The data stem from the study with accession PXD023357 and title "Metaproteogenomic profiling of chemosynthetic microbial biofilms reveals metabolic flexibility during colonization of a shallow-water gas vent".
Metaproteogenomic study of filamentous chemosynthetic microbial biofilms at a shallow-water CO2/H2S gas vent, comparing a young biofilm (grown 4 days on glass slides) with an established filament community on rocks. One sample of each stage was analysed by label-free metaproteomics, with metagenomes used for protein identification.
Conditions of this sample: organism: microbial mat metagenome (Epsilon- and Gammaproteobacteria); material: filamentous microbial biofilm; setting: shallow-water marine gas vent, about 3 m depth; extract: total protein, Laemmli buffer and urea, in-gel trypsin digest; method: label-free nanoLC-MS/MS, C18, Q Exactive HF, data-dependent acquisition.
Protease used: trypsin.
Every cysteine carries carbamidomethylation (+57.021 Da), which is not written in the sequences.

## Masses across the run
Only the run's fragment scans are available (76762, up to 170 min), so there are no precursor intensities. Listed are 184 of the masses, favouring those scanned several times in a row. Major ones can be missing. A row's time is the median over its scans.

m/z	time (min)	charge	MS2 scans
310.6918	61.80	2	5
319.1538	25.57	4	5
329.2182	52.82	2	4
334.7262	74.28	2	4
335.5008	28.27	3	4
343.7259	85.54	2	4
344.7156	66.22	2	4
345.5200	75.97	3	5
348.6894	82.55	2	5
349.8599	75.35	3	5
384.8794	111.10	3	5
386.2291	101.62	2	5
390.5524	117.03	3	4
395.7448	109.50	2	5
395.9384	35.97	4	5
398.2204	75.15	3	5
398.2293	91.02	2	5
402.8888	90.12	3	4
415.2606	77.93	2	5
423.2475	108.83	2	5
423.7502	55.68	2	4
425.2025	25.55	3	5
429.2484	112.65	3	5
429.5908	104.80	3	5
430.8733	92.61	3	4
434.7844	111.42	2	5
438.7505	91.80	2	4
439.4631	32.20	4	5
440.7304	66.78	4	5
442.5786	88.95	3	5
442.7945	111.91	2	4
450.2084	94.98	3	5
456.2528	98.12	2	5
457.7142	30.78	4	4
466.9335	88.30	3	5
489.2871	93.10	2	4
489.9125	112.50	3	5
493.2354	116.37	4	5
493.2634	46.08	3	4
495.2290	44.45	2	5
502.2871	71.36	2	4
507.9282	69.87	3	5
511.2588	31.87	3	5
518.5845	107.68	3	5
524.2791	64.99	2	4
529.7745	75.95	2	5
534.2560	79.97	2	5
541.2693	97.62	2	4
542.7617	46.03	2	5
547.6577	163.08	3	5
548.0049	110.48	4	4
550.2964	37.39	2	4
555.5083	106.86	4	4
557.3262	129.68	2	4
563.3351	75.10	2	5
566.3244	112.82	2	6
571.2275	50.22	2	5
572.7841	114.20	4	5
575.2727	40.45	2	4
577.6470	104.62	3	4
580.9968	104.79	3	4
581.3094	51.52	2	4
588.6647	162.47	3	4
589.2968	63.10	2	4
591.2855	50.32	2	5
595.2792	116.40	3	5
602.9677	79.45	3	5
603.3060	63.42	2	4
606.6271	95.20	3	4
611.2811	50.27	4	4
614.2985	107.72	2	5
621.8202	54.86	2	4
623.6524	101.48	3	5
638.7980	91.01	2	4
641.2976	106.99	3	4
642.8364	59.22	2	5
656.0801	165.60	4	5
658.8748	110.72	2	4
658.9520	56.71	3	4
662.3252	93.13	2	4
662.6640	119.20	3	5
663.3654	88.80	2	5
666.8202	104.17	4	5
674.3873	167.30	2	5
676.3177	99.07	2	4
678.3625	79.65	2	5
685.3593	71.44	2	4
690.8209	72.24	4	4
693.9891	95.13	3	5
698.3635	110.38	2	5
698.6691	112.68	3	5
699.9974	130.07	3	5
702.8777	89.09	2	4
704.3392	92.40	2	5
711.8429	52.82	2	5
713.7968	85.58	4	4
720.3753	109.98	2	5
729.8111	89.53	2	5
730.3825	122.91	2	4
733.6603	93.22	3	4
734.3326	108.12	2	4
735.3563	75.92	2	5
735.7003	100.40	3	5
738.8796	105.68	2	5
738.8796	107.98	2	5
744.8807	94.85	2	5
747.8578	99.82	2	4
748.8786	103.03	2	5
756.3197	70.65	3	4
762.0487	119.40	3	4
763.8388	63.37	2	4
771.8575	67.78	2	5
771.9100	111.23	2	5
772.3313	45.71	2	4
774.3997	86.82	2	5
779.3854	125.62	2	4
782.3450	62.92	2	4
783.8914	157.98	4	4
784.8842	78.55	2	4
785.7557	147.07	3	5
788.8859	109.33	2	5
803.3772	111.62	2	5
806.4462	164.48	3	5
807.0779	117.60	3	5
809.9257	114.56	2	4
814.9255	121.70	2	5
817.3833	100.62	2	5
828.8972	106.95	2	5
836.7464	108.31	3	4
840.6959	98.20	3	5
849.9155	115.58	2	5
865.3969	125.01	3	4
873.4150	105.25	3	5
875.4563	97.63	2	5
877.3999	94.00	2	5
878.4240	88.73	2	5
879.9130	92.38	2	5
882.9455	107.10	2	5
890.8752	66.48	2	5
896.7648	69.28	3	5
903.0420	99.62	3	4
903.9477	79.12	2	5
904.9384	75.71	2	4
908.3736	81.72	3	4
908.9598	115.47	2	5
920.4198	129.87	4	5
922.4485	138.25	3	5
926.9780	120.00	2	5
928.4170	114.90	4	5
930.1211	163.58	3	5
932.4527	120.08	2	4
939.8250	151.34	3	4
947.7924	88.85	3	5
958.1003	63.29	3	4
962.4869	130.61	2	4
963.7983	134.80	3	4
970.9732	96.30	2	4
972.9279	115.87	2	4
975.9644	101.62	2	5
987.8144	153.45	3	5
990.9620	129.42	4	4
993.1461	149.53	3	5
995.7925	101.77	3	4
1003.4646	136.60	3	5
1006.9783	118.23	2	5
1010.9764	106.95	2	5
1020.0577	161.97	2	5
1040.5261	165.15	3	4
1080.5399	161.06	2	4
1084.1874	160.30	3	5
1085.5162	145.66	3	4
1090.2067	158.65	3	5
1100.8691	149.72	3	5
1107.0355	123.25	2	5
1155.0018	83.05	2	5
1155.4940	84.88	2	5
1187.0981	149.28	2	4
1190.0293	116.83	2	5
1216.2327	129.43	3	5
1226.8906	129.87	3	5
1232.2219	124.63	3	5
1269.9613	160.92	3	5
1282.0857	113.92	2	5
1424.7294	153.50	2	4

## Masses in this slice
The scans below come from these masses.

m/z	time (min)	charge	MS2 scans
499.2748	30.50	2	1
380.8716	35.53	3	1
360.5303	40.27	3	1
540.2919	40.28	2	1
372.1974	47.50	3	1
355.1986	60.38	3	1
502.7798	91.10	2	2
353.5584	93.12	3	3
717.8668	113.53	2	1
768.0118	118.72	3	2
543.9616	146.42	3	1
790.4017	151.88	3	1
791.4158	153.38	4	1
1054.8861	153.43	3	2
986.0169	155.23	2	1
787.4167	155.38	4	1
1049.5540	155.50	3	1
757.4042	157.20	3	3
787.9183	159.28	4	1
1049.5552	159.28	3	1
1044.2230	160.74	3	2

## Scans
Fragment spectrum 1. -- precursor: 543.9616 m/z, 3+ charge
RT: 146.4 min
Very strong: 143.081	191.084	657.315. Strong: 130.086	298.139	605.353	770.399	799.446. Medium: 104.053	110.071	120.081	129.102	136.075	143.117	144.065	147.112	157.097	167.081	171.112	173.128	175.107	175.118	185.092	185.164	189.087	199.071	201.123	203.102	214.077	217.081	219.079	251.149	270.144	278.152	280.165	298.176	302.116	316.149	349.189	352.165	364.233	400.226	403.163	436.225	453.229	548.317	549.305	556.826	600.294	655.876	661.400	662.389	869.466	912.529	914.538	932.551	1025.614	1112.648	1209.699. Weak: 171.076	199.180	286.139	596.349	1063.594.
Best match: SMTTPSILHILSAMK 95%
Fragment matches:
- 147.112: y1
- 278.152: y2
- 349.189: y3
- 436.225: y4
- 549.305: y5
- 662.389: y6
- 799.446: y7
- 400.226: y7++
- 912.529: y8
- 1025.614: y9
- 1112.648: y10
- 556.826: y10++
- 1209.699: y11
- 605.353: y11++
- 655.876: y12++
- 219.079: b2
- 129.102: y1-H2O
- 130.086: y1-NH3
- 548.317: y10-NH3++
- 596.349: y11-H2O++
- 302.116: b3-H2O
- 403.163: b4-H2O
- 191.084: a2
- 280.165: internal-PSI-H2O
- 286.139: internal-TPS
- 298.176: internal-PSI
- 364.233: internal-ILH
- 661.400: internal-PSILHI
- 104.053: Imm-M
- 110.071: Imm-H

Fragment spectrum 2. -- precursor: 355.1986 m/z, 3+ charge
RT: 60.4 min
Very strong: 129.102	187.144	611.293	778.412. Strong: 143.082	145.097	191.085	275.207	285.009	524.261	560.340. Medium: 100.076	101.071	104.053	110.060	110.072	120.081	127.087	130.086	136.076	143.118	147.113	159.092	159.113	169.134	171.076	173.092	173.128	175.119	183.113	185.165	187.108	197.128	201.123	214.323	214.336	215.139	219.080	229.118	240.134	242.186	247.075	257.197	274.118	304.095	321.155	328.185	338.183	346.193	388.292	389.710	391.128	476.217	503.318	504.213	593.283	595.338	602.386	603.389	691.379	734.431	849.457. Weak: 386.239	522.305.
Best match: ATISMGDLKK 99%
Fragment matches:
- 147.113: y1
- 275.207: y2
- 388.292: y3
- 503.318: y4
- 560.340: y5
- 691.379: y6
- 346.193: y6++
- 778.412: y7
- 389.710: y7++
- 173.092: b2
- 129.102: y1-H2O
- 130.086: y1-NH3
- 257.197: y2-H2O
- 145.097: a2
- 304.095: internal-MGD
- 391.128: internal-SMGD
- 104.053: Imm-M

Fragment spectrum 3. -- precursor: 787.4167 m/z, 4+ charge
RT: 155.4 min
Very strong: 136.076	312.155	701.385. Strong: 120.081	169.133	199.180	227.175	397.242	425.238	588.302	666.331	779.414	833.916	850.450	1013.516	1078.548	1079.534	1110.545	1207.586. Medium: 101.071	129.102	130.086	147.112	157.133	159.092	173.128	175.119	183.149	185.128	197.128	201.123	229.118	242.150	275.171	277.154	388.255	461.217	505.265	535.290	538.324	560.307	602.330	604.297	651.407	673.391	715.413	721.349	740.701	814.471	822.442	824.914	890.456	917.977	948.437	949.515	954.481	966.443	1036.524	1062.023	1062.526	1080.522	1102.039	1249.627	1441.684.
Best match: IIPVDIYLPGCAPRPETLQYALMM[Oxidation]LQK 98%
Fragment matches:
- 147.112: y1
- 275.171: y2
- 388.255: y3
- 535.290: y4
- 666.331: y5
- 779.414: y6
- 850.450: y7
- 1013.516: y8
- 917.977: y15++
- 1062.023: y18++
- 1110.545: y19++
- 740.701: y19+++
- 227.175: b2
- 538.324: b5
- 651.407: b6
- 814.471: b7
- 129.102: y1-H2O
- 130.086: y1-NH3
- 602.330: y5-CH4SO
- 715.413: y6-CH4SO
- 949.515: y8-CH4SO
- 1078.548: y19-CH4SO++
- 1102.039: y19-NH3++
- 199.180: a2
- 312.155: internal-PVD
- 425.238: internal-IPVD
- 505.265: internal-DIYL
- 588.302: internal-PVDIY
- 701.385: internal-PVDIYL
- 101.071: Imm-Q
- 136.076: Imm-Y
- 1062.526: y18++ isotope

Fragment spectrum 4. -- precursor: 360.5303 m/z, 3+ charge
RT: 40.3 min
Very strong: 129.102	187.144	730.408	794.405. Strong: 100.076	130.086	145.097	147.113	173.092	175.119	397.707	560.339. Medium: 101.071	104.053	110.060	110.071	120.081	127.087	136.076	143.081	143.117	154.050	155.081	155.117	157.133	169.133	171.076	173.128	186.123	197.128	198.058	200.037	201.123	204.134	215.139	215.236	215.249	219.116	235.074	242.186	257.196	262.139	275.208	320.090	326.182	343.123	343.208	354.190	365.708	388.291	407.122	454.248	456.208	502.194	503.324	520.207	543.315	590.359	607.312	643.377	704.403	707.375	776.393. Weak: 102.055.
Relative to scan 2, the neutral mass is about 16.00 Da heavier. Shared peaks include that scan's b2, y1, y2, y3 and y5. Moved by the same mass, divided by the ion's charge: scan 2's y6 to 707.375, y6++ to 354.190, y7 to 794.405, y7++ to 397.707.
Best match: ATISM[Oxidation]GDLKK 99%
Fragment matches:
- 147.113: y1
- 275.208: y2
- 388.291: y3
- 560.339: y5
- 707.375: y6
- 354.190: y6++
- 794.405: y7
- 397.707: y7++
- 454.248: y8++
- 173.092: b2
- 129.102: y1-H2O
- 130.086: y1-NH3
- 257.196: y2-H2O
- 543.315: y5-NH3
- 643.377: y6-CH4SO
- 730.408: y7-CH4SO
- 776.393: y7-H2O
- 365.708: y7-CH4SO++
- 155.081: b2-H2O
- 145.097: a2
- 320.090: internal-M[Oxidation]GD
- 407.122: internal-SM[Oxidation]GD
- 104.053: Imm-M

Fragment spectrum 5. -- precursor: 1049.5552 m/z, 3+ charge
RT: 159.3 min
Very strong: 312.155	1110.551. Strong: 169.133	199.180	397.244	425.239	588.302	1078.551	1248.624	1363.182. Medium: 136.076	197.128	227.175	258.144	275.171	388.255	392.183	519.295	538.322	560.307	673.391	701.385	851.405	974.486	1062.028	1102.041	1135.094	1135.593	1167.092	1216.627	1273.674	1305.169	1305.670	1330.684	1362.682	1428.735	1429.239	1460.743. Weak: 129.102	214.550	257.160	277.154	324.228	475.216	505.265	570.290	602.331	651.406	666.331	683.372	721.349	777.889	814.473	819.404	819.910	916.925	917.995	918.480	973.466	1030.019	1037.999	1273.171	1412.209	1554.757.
Same neutral mass as scan 3, in a different charge state, but 4 min later. A modification may sit on another residue here, which would move the fragments between the two sites. Recurring here: scan 3's b5, b6, b7, y2, y3, y5, y18++ and y19++.
Best match: IIPVDIYLPGCAPRPETLQYALM[Oxidation]MLQK 98%
Fragment matches:
- 275.171: y2
- 388.255: y3
- 519.295: y4
- 666.331: y5
- 1062.028: y18++
- 1110.551: y19++
- 1167.092: y20++
- 1248.624: y21++
- 1305.169: y22++
- 1362.682: y23++
- 1412.209: y24++
- 1460.743: y25++
- 227.175: b2
- 324.228: b3
- 538.322: b5
- 651.406: b6
- 814.473: b7
- 129.102: y1-H2O
- 257.160: y2-H2O
- 258.144: y2-NH3
- 602.331: y5-CH4SO
- 1030.019: y18-CH4SO++
- 1078.551: y19-CH4SO++
- 1102.041: y19-NH3++
- 1135.094: y20-CH4SO++
- 1216.627: y21-CH4SO++
- 1273.171: y22-CH4SO++
- 1330.684: y23-CH4SO++
- 1428.735: y25-CH4SO++
- 1305.670: b23-H2O++
- 199.180: a2
- 312.155: internal-PVD
- 392.183: internal-DIY
- 425.239: internal-IPVD
- 505.265: internal-DIYL
- 588.302: internal-PVDIY
- 701.385: internal-PVDIYL
- 136.076: Imm-Y
- 1135.593: y20-CH4SO++ isotope
- 1273.674: y22-CH4SO++ isotope
- 1363.182: y23++ isotope
- 1429.239: y25-CH4SO++ isotope

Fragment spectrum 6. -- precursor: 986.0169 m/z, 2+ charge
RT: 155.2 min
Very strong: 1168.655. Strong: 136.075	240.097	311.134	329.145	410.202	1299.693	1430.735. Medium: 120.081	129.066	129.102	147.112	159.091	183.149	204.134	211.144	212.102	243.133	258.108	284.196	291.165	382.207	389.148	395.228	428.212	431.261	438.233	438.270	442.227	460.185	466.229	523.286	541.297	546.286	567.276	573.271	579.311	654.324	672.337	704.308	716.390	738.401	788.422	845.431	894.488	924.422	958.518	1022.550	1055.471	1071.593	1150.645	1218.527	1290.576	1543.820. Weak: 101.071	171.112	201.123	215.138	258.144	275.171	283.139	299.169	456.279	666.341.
Best match: EQAVLMMPILEGLDGVQK 99%
Fragment matches:
- 147.112: y1
- 275.171: y2
- 431.261: y4
- 546.286: y5
- 716.390: y7
- 845.431: y8
- 958.518: y9
- 1071.593: y10
- 1168.655: y11
- 1299.693: y12
- 1430.735: y13
- 1543.820: y14
- 258.108: b2
- 329.145: b3
- 428.212: b4
- 541.297: b5
- 672.337: b6
- 129.102: y1-H2O
- 258.144: y2-NH3
- 1150.645: y11-H2O
- 240.097: b2-H2O
- 311.134: b3-H2O
- 410.202: b4-H2O
- 523.286: b5-H2O
- 654.324: b6-H2O
- 171.112: internal-AV
- 183.149: internal-PI-CO
- 211.144: internal-PI
- 215.138: internal-LE-CO
- 243.133: internal-LE
- 284.196: internal-AVL
- 299.169: internal-QAV
- 101.071: Imm-Q

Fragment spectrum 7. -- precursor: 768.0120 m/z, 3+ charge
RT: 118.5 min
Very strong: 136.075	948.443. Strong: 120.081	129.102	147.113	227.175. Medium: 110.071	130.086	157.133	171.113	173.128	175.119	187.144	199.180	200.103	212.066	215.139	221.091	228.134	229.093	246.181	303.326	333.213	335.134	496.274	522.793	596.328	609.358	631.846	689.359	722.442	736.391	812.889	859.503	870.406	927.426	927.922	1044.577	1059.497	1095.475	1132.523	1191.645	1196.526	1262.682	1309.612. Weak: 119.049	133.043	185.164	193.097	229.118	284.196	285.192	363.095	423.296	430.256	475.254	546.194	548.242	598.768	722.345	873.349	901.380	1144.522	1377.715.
Best match: YGNNNDSCDAFGQHLLYSVK 50%; YGNNNDSCDAFGQHILYSVK 50%
Fragment matches for the first candidate:
- 147.113: y1
- 246.181: y2
- 333.213: y3
- 496.274: y4
- 609.358: y5
- 722.442: y6
- 859.503: y7
- 430.256: y7++
- 1044.577: y9
- 522.793: y9++
- 1191.645: y10
- 596.328: y10++
- 1262.682: y11
- 631.846: y11++
- 1377.715: y12
- 689.359: y12++
- 812.889: y14++
- 870.406: y15++
- 927.426: y16++
- 221.091: b2
- 335.134: b3
- 129.102: y1-H2O
- 130.086: y1-NH3
- 546.194: b5-NH3
- 193.097: a2
- 199.180: internal-LL-CO
- 227.175: internal-LL
- 229.093: internal-NN
- 363.095: internal-DSC
- 110.071: Imm-H
- 120.081: Imm-F
- 133.043: Imm-C(cam)
- 136.075: Imm-Y
- 927.922: y16++ isotope

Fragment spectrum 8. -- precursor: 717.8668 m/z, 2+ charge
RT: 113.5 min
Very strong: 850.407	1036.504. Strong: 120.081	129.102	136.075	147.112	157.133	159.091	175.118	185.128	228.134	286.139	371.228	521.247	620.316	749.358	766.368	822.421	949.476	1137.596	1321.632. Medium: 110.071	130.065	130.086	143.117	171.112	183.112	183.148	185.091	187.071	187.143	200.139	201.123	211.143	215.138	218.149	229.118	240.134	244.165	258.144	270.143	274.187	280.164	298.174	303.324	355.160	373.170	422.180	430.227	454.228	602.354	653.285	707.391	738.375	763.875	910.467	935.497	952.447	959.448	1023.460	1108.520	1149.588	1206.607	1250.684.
Best match: IN[Deamidated]GLSVTEVVCSR 99%
Fragment matches:
- 175.118: y1
- 422.180: y3
- 521.247: y4
- 620.316: y5
- 749.358: y6
- 850.407: y7
- 949.476: y8
- 1036.504: y9
- 1149.588: y10
- 1206.607: y11
- 1321.632: y12
- 229.118: b2
- 286.139: b3
- 201.123: a2
- 258.144: a3
- 373.170: internal-N[Deamidated]GLS

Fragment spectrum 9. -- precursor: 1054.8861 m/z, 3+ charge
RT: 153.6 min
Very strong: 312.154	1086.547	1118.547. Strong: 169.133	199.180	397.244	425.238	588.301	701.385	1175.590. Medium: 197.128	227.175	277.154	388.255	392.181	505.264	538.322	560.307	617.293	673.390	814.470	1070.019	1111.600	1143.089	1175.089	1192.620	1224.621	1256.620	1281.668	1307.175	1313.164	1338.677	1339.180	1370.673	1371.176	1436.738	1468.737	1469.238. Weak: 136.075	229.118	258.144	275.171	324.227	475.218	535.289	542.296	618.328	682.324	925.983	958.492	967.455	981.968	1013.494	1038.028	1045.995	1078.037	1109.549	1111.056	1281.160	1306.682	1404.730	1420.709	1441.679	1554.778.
Against scan 5, the neutral mass is about 15.99 Da heavier. The peaks in common include that scan's b2, b3, b5, b7, y2 and y3. Moved by the same mass, divided by the ion's charge: scan 5's y4 to 535.289, y5 to 682.324, y18++ to 1070.019, y19++ to 1118.547, y20++ to 1175.089.
Best match: IIPVDIYLPGCAPRPETLQYALM[Oxidation]M[Oxidation]LQK 99%
Fragment matches:
- 275.171: y2
- 388.255: y3
- 535.289: y4
- 682.324: y5
- 925.983: y15++
- 1070.019: y18++
- 1118.547: y19++
- 1175.089: y20++
- 1256.620: y21++
- 1313.164: y22++
- 1370.673: y23++
- 1468.737: y25++
- 227.175: b2
- 324.227: b3
- 538.322: b5
- 814.470: b7
- 258.144: y2-NH3
- 618.328: y5-CH4SO
- 1436.738: y12-CH4SO
- 1038.028: y18-CH4SO++
- 1086.547: y19-CH4SO++
- 1109.549: y19-H2O++
- 1143.089: y20-CH4SO++
- 1224.621: y21-CH4SO++
- 1281.160: y22-CH4SO++
- 1338.677: y23-CH4SO++
- 199.180: a2
- 312.154: internal-PVD
- 392.181: internal-DIY
- 425.238: internal-IPVD
- 505.264: internal-DIYL
- 588.301: internal-PVDIY
- 701.385: internal-PVDIYL
- 136.075: Imm-Y
- 1175.590: y20++ isotope
- 1281.668: y22-CH4SO++ isotope
- 1339.180: y23-CH4SO++ isotope
- 1371.176: y23++ isotope
- 1469.238: y25++ isotope

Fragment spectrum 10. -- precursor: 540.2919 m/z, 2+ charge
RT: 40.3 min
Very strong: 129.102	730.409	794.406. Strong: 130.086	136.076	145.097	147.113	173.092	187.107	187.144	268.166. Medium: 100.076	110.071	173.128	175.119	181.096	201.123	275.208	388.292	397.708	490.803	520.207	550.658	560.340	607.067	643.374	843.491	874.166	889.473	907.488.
The same neutral mass as scan 4, at another charge and at about the same time. Recurring here: that scan's b2, y1, y2, y3, y5, y7 and y7++.
Best match: ATISM[Oxidation]GDLKK 99%
Fragment matches:
- 147.113: y1
- 275.208: y2
- 388.292: y3
- 560.340: y5
- 794.406: y7
- 397.708: y7++
- 907.488: y8
- 173.092: b2
- 129.102: y1-H2O
- 130.086: y1-NH3
- 643.374: y6-CH4SO
- 730.409: y7-CH4SO
- 843.491: y8-CH4SO
- 889.473: y8-H2O
- 268.166: b3-H2O
- 145.097: a2
- 173.128: internal-IS-CO
- 201.123: internal-IS

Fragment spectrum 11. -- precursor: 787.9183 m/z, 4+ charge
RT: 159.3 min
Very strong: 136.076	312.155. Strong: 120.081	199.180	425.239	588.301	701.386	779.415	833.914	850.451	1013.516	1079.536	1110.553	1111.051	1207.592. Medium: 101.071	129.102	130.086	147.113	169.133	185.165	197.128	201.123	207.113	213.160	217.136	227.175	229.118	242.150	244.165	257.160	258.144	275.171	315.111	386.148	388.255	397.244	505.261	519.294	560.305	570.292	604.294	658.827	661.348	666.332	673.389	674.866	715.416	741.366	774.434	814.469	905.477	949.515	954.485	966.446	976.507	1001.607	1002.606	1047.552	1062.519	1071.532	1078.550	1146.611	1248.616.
Best match: IIPVDIYLPGCAPRPETLQYALM[Oxidation]MLQK as its M+2 isotope 80%; IIPVDIYLPGCAPRPETLQYALMM[Oxidation]LQK as its M+2 isotope 5%
Fragment matches for the first candidate:
- 147.113: y1
- 275.171: y2
- 388.255: y3
- 519.294: y4
- 666.332: y5
- 779.415: y6
- 850.451: y7
- 1013.516: y8
- 1110.553: y19++
- 1248.616: y21++
- 227.175: b2
- 814.469: b7
- 129.102: y1-H2O
- 130.086: y1-NH3
- 257.160: y2-H2O
- 258.144: y2-NH3
- 715.416: y6-CH4SO
- 949.515: y8-CH4SO
- 1078.550: y19-CH4SO++
- 199.180: a2
- 312.155: internal-PVD
- 315.111: internal-PGC
- 386.148: internal-PGCA
- 425.239: internal-IPVD
- 588.301: internal-PVDIY
- 701.386: internal-PVDIYL
- 101.071: Imm-Q
- 136.076: Imm-Y
- 1111.051: y19++ isotope

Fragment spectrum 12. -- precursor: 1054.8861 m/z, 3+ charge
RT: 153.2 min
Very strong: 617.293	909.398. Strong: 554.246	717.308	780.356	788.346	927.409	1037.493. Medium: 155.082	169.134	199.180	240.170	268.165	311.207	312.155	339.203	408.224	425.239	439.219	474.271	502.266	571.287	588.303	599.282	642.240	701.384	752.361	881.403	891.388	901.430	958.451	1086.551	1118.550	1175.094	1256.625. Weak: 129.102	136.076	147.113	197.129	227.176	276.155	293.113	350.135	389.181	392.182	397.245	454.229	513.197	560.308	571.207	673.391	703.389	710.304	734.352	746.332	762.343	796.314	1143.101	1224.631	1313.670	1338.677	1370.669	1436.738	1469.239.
Best match: KAKTITTTSGDISYDILVLSPGIAYDYEK 90%
Fragment matches:
- 147.113: y1
- 276.155: y2
- 439.219: y3
- 554.246: y4
- 717.308: y5
- 788.346: y6
- 901.430: y7
- 958.451: y8
- 129.102: y1-H2O
- 1037.493: y9-H2O
- 311.207: b3-NH3
- 268.165: internal-PGI
- 339.203: internal-PGIA
- 350.135: internal-AYD
- 392.182: internal-YDI
- 397.245: internal-VLSP
- 502.266: internal-PGIAY
- 513.197: internal-AYDY
- 571.207: internal-YDYE
- 617.293: internal-PGIAYD
- 136.076: Imm-Y

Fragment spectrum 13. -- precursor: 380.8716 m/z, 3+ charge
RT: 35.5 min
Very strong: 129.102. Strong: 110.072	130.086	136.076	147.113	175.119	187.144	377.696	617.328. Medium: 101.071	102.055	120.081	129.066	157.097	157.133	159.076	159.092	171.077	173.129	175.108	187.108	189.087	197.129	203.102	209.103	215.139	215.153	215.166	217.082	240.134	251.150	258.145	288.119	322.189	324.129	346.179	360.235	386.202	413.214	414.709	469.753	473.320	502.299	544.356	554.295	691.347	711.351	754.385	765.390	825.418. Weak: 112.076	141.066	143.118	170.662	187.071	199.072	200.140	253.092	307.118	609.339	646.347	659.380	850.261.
Best match: TTIAHDVQQK 99%
Fragment matches:
- 147.113: y1
- 502.299: y4
- 617.328: y5
- 754.385: y6
- 377.696: y6++
- 825.418: y7
- 413.214: y7++
- 469.753: y8++
- 203.102: b2
- 129.102: y1-H2O
- 130.086: y1-NH3
- 258.145: y2-NH3
- 386.202: y3-NH3
- 175.108: a2
- 322.189: internal-IAH
- 324.129: internal-AHD
- 101.071: Imm-Q
- 110.072: Imm-H

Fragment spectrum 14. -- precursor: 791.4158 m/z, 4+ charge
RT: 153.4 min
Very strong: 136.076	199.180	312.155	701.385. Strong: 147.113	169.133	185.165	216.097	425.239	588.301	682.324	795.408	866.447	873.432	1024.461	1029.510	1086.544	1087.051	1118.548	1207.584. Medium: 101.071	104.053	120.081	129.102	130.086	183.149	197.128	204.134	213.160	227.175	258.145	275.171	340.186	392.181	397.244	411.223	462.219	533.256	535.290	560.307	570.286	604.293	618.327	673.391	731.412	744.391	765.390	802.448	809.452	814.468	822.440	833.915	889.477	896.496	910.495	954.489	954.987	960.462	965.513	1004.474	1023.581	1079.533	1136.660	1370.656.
Same neutral mass as scan 9, at another charge and at about the same time. Shared peaks include that scan's b2, b7, y2, y4, y5 and y19++.
Best match: IIPVDIYLPGCAPRPETLQYALM[Oxidation]M[Oxidation]LQK 90%
Fragment matches:
- 147.113: y1
- 275.171: y2
- 535.290: y4
- 682.324: y5
- 795.408: y6
- 866.447: y7
- 1029.510: y8
- 1118.548: y19++
- 227.175: b2
- 814.468: b7
- 129.102: y1-H2O
- 130.086: y1-NH3
- 258.145: y2-NH3
- 618.327: y5-CH4SO
- 731.412: y6-CH4SO
- 802.448: y7-CH4SO
- 965.513: y8-CH4SO
- 1086.544: y19-CH4SO++
- 199.180: a2
- 312.155: internal-PVD
- 392.181: internal-DIY
- 425.239: internal-IPVD
- 588.301: internal-PVDIY
- 701.385: internal-PVDIYL
- 101.071: Imm-Q
- 104.053: Imm-M
- 136.076: Imm-Y
- 1087.051: y19-CH4SO++ isotope

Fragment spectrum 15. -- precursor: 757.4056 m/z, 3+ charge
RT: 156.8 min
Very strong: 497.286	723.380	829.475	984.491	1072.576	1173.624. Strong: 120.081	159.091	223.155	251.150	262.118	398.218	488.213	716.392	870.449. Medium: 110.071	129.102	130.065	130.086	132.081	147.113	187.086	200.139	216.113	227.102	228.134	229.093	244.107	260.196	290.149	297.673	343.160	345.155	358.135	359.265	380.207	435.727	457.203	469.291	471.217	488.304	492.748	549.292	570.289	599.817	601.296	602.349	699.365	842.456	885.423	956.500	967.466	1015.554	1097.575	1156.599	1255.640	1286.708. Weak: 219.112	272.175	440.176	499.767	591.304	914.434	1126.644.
Best match: not identified

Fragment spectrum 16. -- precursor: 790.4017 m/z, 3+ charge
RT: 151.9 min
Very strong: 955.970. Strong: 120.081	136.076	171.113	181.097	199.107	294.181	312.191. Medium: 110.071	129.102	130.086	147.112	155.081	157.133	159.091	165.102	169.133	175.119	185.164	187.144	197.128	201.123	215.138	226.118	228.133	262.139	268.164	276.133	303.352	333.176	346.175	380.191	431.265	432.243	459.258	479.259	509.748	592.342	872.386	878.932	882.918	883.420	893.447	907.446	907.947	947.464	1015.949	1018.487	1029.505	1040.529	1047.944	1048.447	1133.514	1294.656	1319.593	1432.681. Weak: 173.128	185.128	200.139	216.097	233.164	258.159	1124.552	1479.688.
Best match: PTIFPGPQVLWDWREDVADK 99%
Fragment matches:
- 147.112: y1
- 262.139: y2
- 333.176: y3
- 432.243: y4
- 1018.487: y8
- 509.748: y8++
- 1133.514: y9
- 1319.593: y10
- 1432.681: y11
- 878.932: y14++
- 907.446: y15++
- 955.970: y16++
- 1029.505: y17++
- 199.107: b2
- 312.191: b3
- 459.258: b4
- 129.102: y1-H2O
- 130.086: y1-NH3
- 947.464: y16-NH3++
- 181.097: b2-H2O
- 294.181: b3-H2O
- 171.113: a2
- 431.265: a4
- 155.081: internal-PG
- 187.144: internal-TI-CO
- 197.128: internal-TI-H2O
- 200.139: internal-QV-CO
- 215.138: internal-TI
- 226.118: internal-PQ
- 228.133: internal-QV
- 380.191: internal-PGPQ
- 479.259: internal-PGPQV
- 592.342: internal-PGPQVL
- 120.081: Imm-F
- 159.091: Imm-W
- 907.947: y15++ isotope

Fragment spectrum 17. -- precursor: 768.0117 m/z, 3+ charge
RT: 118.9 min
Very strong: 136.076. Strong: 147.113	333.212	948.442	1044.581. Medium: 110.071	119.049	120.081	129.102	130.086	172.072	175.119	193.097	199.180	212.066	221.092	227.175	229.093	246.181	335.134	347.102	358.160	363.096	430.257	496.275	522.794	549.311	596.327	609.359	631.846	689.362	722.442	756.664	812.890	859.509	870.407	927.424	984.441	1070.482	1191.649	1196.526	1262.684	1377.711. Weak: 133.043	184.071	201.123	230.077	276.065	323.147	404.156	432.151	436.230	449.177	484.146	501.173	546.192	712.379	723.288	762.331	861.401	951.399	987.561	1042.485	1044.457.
Best match: YGNNNDSCDAFGQHLLYSVK 50%; YGNNNDSCDAFGQHILYSVK 50%
Fragment matches for the first candidate:
- 147.113: y1
- 246.181: y2
- 333.212: y3
- 496.275: y4
- 609.359: y5
- 722.442: y6
- 859.509: y7
- 430.257: y7++
- 987.561: y8
- 1044.581: y9
- 522.794: y9++
- 1191.649: y10
- 596.327: y10++
- 1262.684: y11
- 631.846: y11++
- 1377.711: y12
- 689.362: y12++
- 812.890: y14++
- 870.407: y15++
- 927.424: y16++
- 984.441: y17++
- 221.092: b2
- 335.134: b3
- 449.177: b4
- 129.102: y1-H2O
- 130.086: y1-NH3
- 861.401: y15-H2O++
- 432.151: b4-NH3
- 546.192: b5-NH3
- 193.097: a2
- 762.331: p-NH3+++
- 172.072: internal-GN
- 199.180: internal-LL-CO
- 227.175: internal-LL
- 229.093: internal-NN
- 230.077: internal-ND
- 276.065: internal-CD
- 323.147: internal-GQH
- 347.102: internal-CDA
- 363.096: internal-DSC
- 436.230: internal-GQHL
- 110.071: Imm-H
- 120.081: Imm-F
- 133.043: Imm-C(cam)
- 136.076: Imm-Y

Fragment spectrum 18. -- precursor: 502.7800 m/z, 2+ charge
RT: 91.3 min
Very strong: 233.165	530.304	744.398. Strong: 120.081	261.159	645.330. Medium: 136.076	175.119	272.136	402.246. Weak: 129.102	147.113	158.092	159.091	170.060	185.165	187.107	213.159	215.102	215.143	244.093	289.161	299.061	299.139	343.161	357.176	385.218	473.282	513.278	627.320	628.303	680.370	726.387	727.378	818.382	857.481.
Best match: FIVDGALNR 99%
Fragment matches:
- 175.119: y1
- 289.161: y2
- 402.246: y3
- 473.282: y4
- 530.304: y5
- 645.330: y6
- 744.398: y7
- 857.481: y8
- 261.159: b2
- 158.092: y1-NH3
- 272.136: y2-NH3
- 385.218: y3-NH3
- 513.278: y5-NH3
- 627.320: y6-H2O
- 628.303: y6-NH3
- 726.387: y7-H2O
- 727.378: y7-NH3
- 233.165: a2
- 185.165: internal-IV-CO
- 187.107: internal-VD-CO
- 213.159: internal-IV
- 215.102: internal-VD
- 244.093: internal-DGA
- 343.161: internal-VDGA
- 357.176: internal-DGAL
- 120.081: Imm-F

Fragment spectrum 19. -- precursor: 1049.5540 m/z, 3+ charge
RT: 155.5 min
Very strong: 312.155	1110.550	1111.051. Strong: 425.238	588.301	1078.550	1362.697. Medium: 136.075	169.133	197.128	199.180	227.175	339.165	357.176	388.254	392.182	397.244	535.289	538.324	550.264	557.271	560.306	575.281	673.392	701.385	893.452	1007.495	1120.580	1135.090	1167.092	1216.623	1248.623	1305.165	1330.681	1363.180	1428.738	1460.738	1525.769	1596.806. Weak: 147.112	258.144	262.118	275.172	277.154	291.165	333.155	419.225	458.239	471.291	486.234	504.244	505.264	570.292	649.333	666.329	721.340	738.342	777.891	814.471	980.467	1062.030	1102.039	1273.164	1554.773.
The same neutral mass as scan 3, in a different charge state and at about the same time. The peaks in common include that scan's b7, y1, y2, y3, y4, y5, y18++ and y19++.
Best match: IIPVDIYLPGCAPRPETLQYALMM[Oxidation]LQK 85%
Fragment matches:
- 147.112: y1
- 275.172: y2
- 388.254: y3
- 535.289: y4
- 666.329: y5
- 1062.030: y18++
- 1110.550: y19++
- 1167.092: y20++
- 1248.623: y21++
- 1305.165: y22++
- 1460.738: y25++
- 227.175: b2
- 538.324: b5
- 814.471: b7
- 258.144: y2-NH3
- 471.291: y4-CH4SO
- 1078.550: y19-CH4SO++
- 1102.039: y19-NH3++
- 1135.090: y20-CH4SO++
- 1216.623: y21-CH4SO++
- 1273.164: y22-CH4SO++
- 1428.738: y25-CH4SO++
- 199.180: a2
- 312.155: internal-PVD
- 392.182: internal-DIY
- 425.238: internal-IPVD
- 505.264: internal-DIYL
- 588.301: internal-PVDIY
- 701.385: internal-PVDIYL
- 136.075: Imm-Y
- 1111.051: y19++ isotope
Probable second peptide in the scan: ELNFAYLEINPFVMQGSK (2+), giving y3 291.165, b3 357.176, y4 419.225, b4 504.244, y5 550.264, b5 575.281, y6 649.333, b6 738.342, y8 893.452, b8 980.467, y9 1007.495, y10 1120.580, y12 1362.697, y13 1525.769, y14 1596.806

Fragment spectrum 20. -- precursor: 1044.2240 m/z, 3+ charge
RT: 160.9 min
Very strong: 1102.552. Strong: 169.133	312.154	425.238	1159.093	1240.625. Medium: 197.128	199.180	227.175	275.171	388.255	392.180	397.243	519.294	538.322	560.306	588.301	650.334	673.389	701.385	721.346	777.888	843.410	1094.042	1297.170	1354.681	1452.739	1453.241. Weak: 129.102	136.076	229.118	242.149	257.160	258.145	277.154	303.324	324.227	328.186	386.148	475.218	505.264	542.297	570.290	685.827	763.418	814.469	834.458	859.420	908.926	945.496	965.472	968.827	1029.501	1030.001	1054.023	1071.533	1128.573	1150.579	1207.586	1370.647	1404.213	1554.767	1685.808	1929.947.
Compared with scan 3, the neutral mass is about 15.99 Da lighter. Shared peaks include scan 3's b2, b5, b7, y2 and y3. Moved by the same mass, divided by the ion's charge: scan 3's y4 to 519.294, y5 to 650.334, y6 to 763.418, y7 to 834.458, y18++ to 1054.023.
Best match: IIPVDIYLPGCAPRPETLQYALMMLQK 99%
Fragment matches:
- 275.171: y2
- 388.255: y3
- 519.294: y4
- 650.334: y5
- 763.418: y6
- 834.458: y7
- 945.496: y16++
- 1054.023: y18++
- 1102.552: y19++
- 1159.093: y20++
- 1240.625: y21++
- 1297.170: y22++
- 1354.681: y23++
- 1404.213: y24++
- 1452.739: y25++
- 968.827: y25+++
- 227.175: b2
- 324.227: b3
- 538.322: b5
- 814.469: b7
- 129.102: y1-H2O
- 257.160: y2-H2O
- 258.145: y2-NH3
- 1094.042: y19-NH3++
- 1150.579: y20-NH3++
- 199.180: a2
- 169.133: internal-PV-CO
- 197.128: internal-PV
- 229.118: internal-DI
- 242.149: internal-LQ
- 277.154: internal-IY
- 312.154: internal-PVD
- 328.186: internal-VDI
- 386.148: internal-PGCA
- 392.180: internal-DIY
- 425.238: internal-IPVD
- 505.264: internal-DIYL
- 588.301: internal-PVDIY
- 701.385: internal-PVDIYL
- 136.076: Imm-Y
- 1453.241: y25++ isotope

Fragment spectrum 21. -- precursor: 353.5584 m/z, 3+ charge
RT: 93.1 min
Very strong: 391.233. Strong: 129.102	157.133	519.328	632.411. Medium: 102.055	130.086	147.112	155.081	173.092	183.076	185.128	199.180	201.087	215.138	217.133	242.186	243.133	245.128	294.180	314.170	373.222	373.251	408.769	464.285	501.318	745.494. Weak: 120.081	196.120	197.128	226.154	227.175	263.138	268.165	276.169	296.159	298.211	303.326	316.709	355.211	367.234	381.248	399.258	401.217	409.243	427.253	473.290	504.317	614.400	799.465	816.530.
Best match: IEAIIKPFK 99%
Fragment matches:
- 147.112: y1
- 294.180: y2
- 391.233: y3
- 196.120: y3++
- 519.328: y4
- 632.411: y5
- 316.709: y5++
- 745.494: y6
- 373.251: y6++
- 816.530: y7
- 408.769: y7++
- 473.290: y8++
- 243.133: b2
- 314.170: b3
- 427.253: b4
- 129.102: y1-H2O
- 130.086: y1-NH3
- 276.169: y2-H2O
- 373.222: y3-H2O
- 501.318: y4-H2O
- 464.285: y8-H2O++
- 296.159: b3-H2O
- 409.243: b4-H2O
- 215.138: a2
- 399.258: a4
- 157.133: internal-AI-CO
- 173.092: internal-EA-CO
- 183.076: internal-EA-H2O
- 185.128: internal-AI
- 199.180: internal-II-CO
- 201.087: internal-EA
- 217.133: internal-PF-CO
- 226.154: internal-KP
- 227.175: internal-II
- 242.186: internal-IK
- 245.128: internal-PF
- 298.211: internal-AII
- 102.055: Imm-E
- 120.081: Imm-F

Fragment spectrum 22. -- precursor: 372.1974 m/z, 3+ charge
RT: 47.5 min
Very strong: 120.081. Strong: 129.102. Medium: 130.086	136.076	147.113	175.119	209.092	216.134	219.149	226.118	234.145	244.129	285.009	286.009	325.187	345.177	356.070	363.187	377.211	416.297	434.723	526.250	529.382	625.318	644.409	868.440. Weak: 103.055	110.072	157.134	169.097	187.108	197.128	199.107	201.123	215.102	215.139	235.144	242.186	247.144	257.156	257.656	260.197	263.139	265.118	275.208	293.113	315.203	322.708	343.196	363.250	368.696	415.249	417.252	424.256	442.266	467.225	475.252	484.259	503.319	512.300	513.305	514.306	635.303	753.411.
Best match: FVDKVYESK 99%
Fragment matches:
- 147.113: y1
- 234.145: y2
- 363.187: y3
- 526.250: y4
- 625.318: y5
- 753.411: y6
- 377.211: y6++
- 868.440: y7
- 434.723: y7++
- 484.259: y8++
- 247.144: b2
- 129.102: y1-H2O
- 130.086: y1-NH3
- 216.134: y2-H2O
- 345.177: y3-H2O
- 368.696: y6-NH3++
- 475.252: y8-H2O++
- 219.149: a2
- 187.108: internal-VD-CO
- 215.102: internal-VD
- 235.144: internal-VY-CO
- 244.129: internal-DK
- 263.139: internal-VY
- 265.118: internal-YE-CO
- 293.113: internal-YE
- 343.196: internal-VDK
- 442.266: internal-VDKV
- 120.081: Imm-F
- 136.076: Imm-Y

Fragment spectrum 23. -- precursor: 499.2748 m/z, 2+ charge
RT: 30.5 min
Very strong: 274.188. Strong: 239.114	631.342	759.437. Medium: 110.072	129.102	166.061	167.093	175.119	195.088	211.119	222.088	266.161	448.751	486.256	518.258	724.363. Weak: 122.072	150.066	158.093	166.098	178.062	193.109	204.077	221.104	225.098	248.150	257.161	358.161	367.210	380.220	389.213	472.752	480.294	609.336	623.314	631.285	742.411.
Best match: THKLEDVR 99%
Fragment matches:
- 175.119: y1
- 274.188: y2
- 389.213: y3
- 518.258: y4
- 631.342: y5
- 759.437: y6
- 380.220: y6++
- 448.751: y7++
- 239.114: b2
- 367.210: b3
- 480.294: b4
- 609.336: b5
- 724.363: b6
- 158.093: y1-NH3
- 257.161: y2-NH3
- 742.411: y6-NH3
- 221.104: b2-H2O
- 211.119: a2
- 266.161: internal-HK
- 358.161: internal-LED
- 486.256: internal-KLED
- 110.072: Imm-H

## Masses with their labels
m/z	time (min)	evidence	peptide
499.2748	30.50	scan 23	THKLEDVR
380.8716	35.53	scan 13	TTIAHDVQQK
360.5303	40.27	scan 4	ATISM[Oxidation]GDLKK
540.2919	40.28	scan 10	ATISM[Oxidation]GDLKK
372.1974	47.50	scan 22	FVDKVYESK
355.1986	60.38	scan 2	ATISMGDLKK
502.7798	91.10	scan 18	FIVDGALNR
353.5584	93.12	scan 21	IEAIIKPFK
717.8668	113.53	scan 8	IN[Deamidated]GLSVTEVVCSR
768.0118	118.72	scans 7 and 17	YGNNNDSCDAFGQHLLYSVK (I or L uncertain)
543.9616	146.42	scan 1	SMTTPSILHILSAMK
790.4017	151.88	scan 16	PTIFPGPQVLWDWREDVADK
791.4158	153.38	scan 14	IIPVDIYLPGCAPRPETLQYALM[Oxidation]M[Oxidation]LQK
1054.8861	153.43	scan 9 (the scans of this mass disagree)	IIPVDIYLPGCAPRPETLQYALM[Oxidation]M[Oxidation]LQK
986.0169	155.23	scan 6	EQAVLMMPILEGLDGVQK
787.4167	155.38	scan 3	IIPVDIYLPGCAPRPETLQYALMM[Oxidation]LQK
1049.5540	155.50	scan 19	IIPVDIYLPGCAPRPETLQYALMM[Oxidation]LQK
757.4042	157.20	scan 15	unknown
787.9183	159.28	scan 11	IIPVDIYLPGCAPRPETLQYALM[Oxidation]MLQK as its M+2 isotope (site uncertain)
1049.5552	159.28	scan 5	IIPVDIYLPGCAPRPETLQYALM[Oxidation]MLQK
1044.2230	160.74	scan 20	IIPVDIYLPGCAPRPETLQYALMMLQK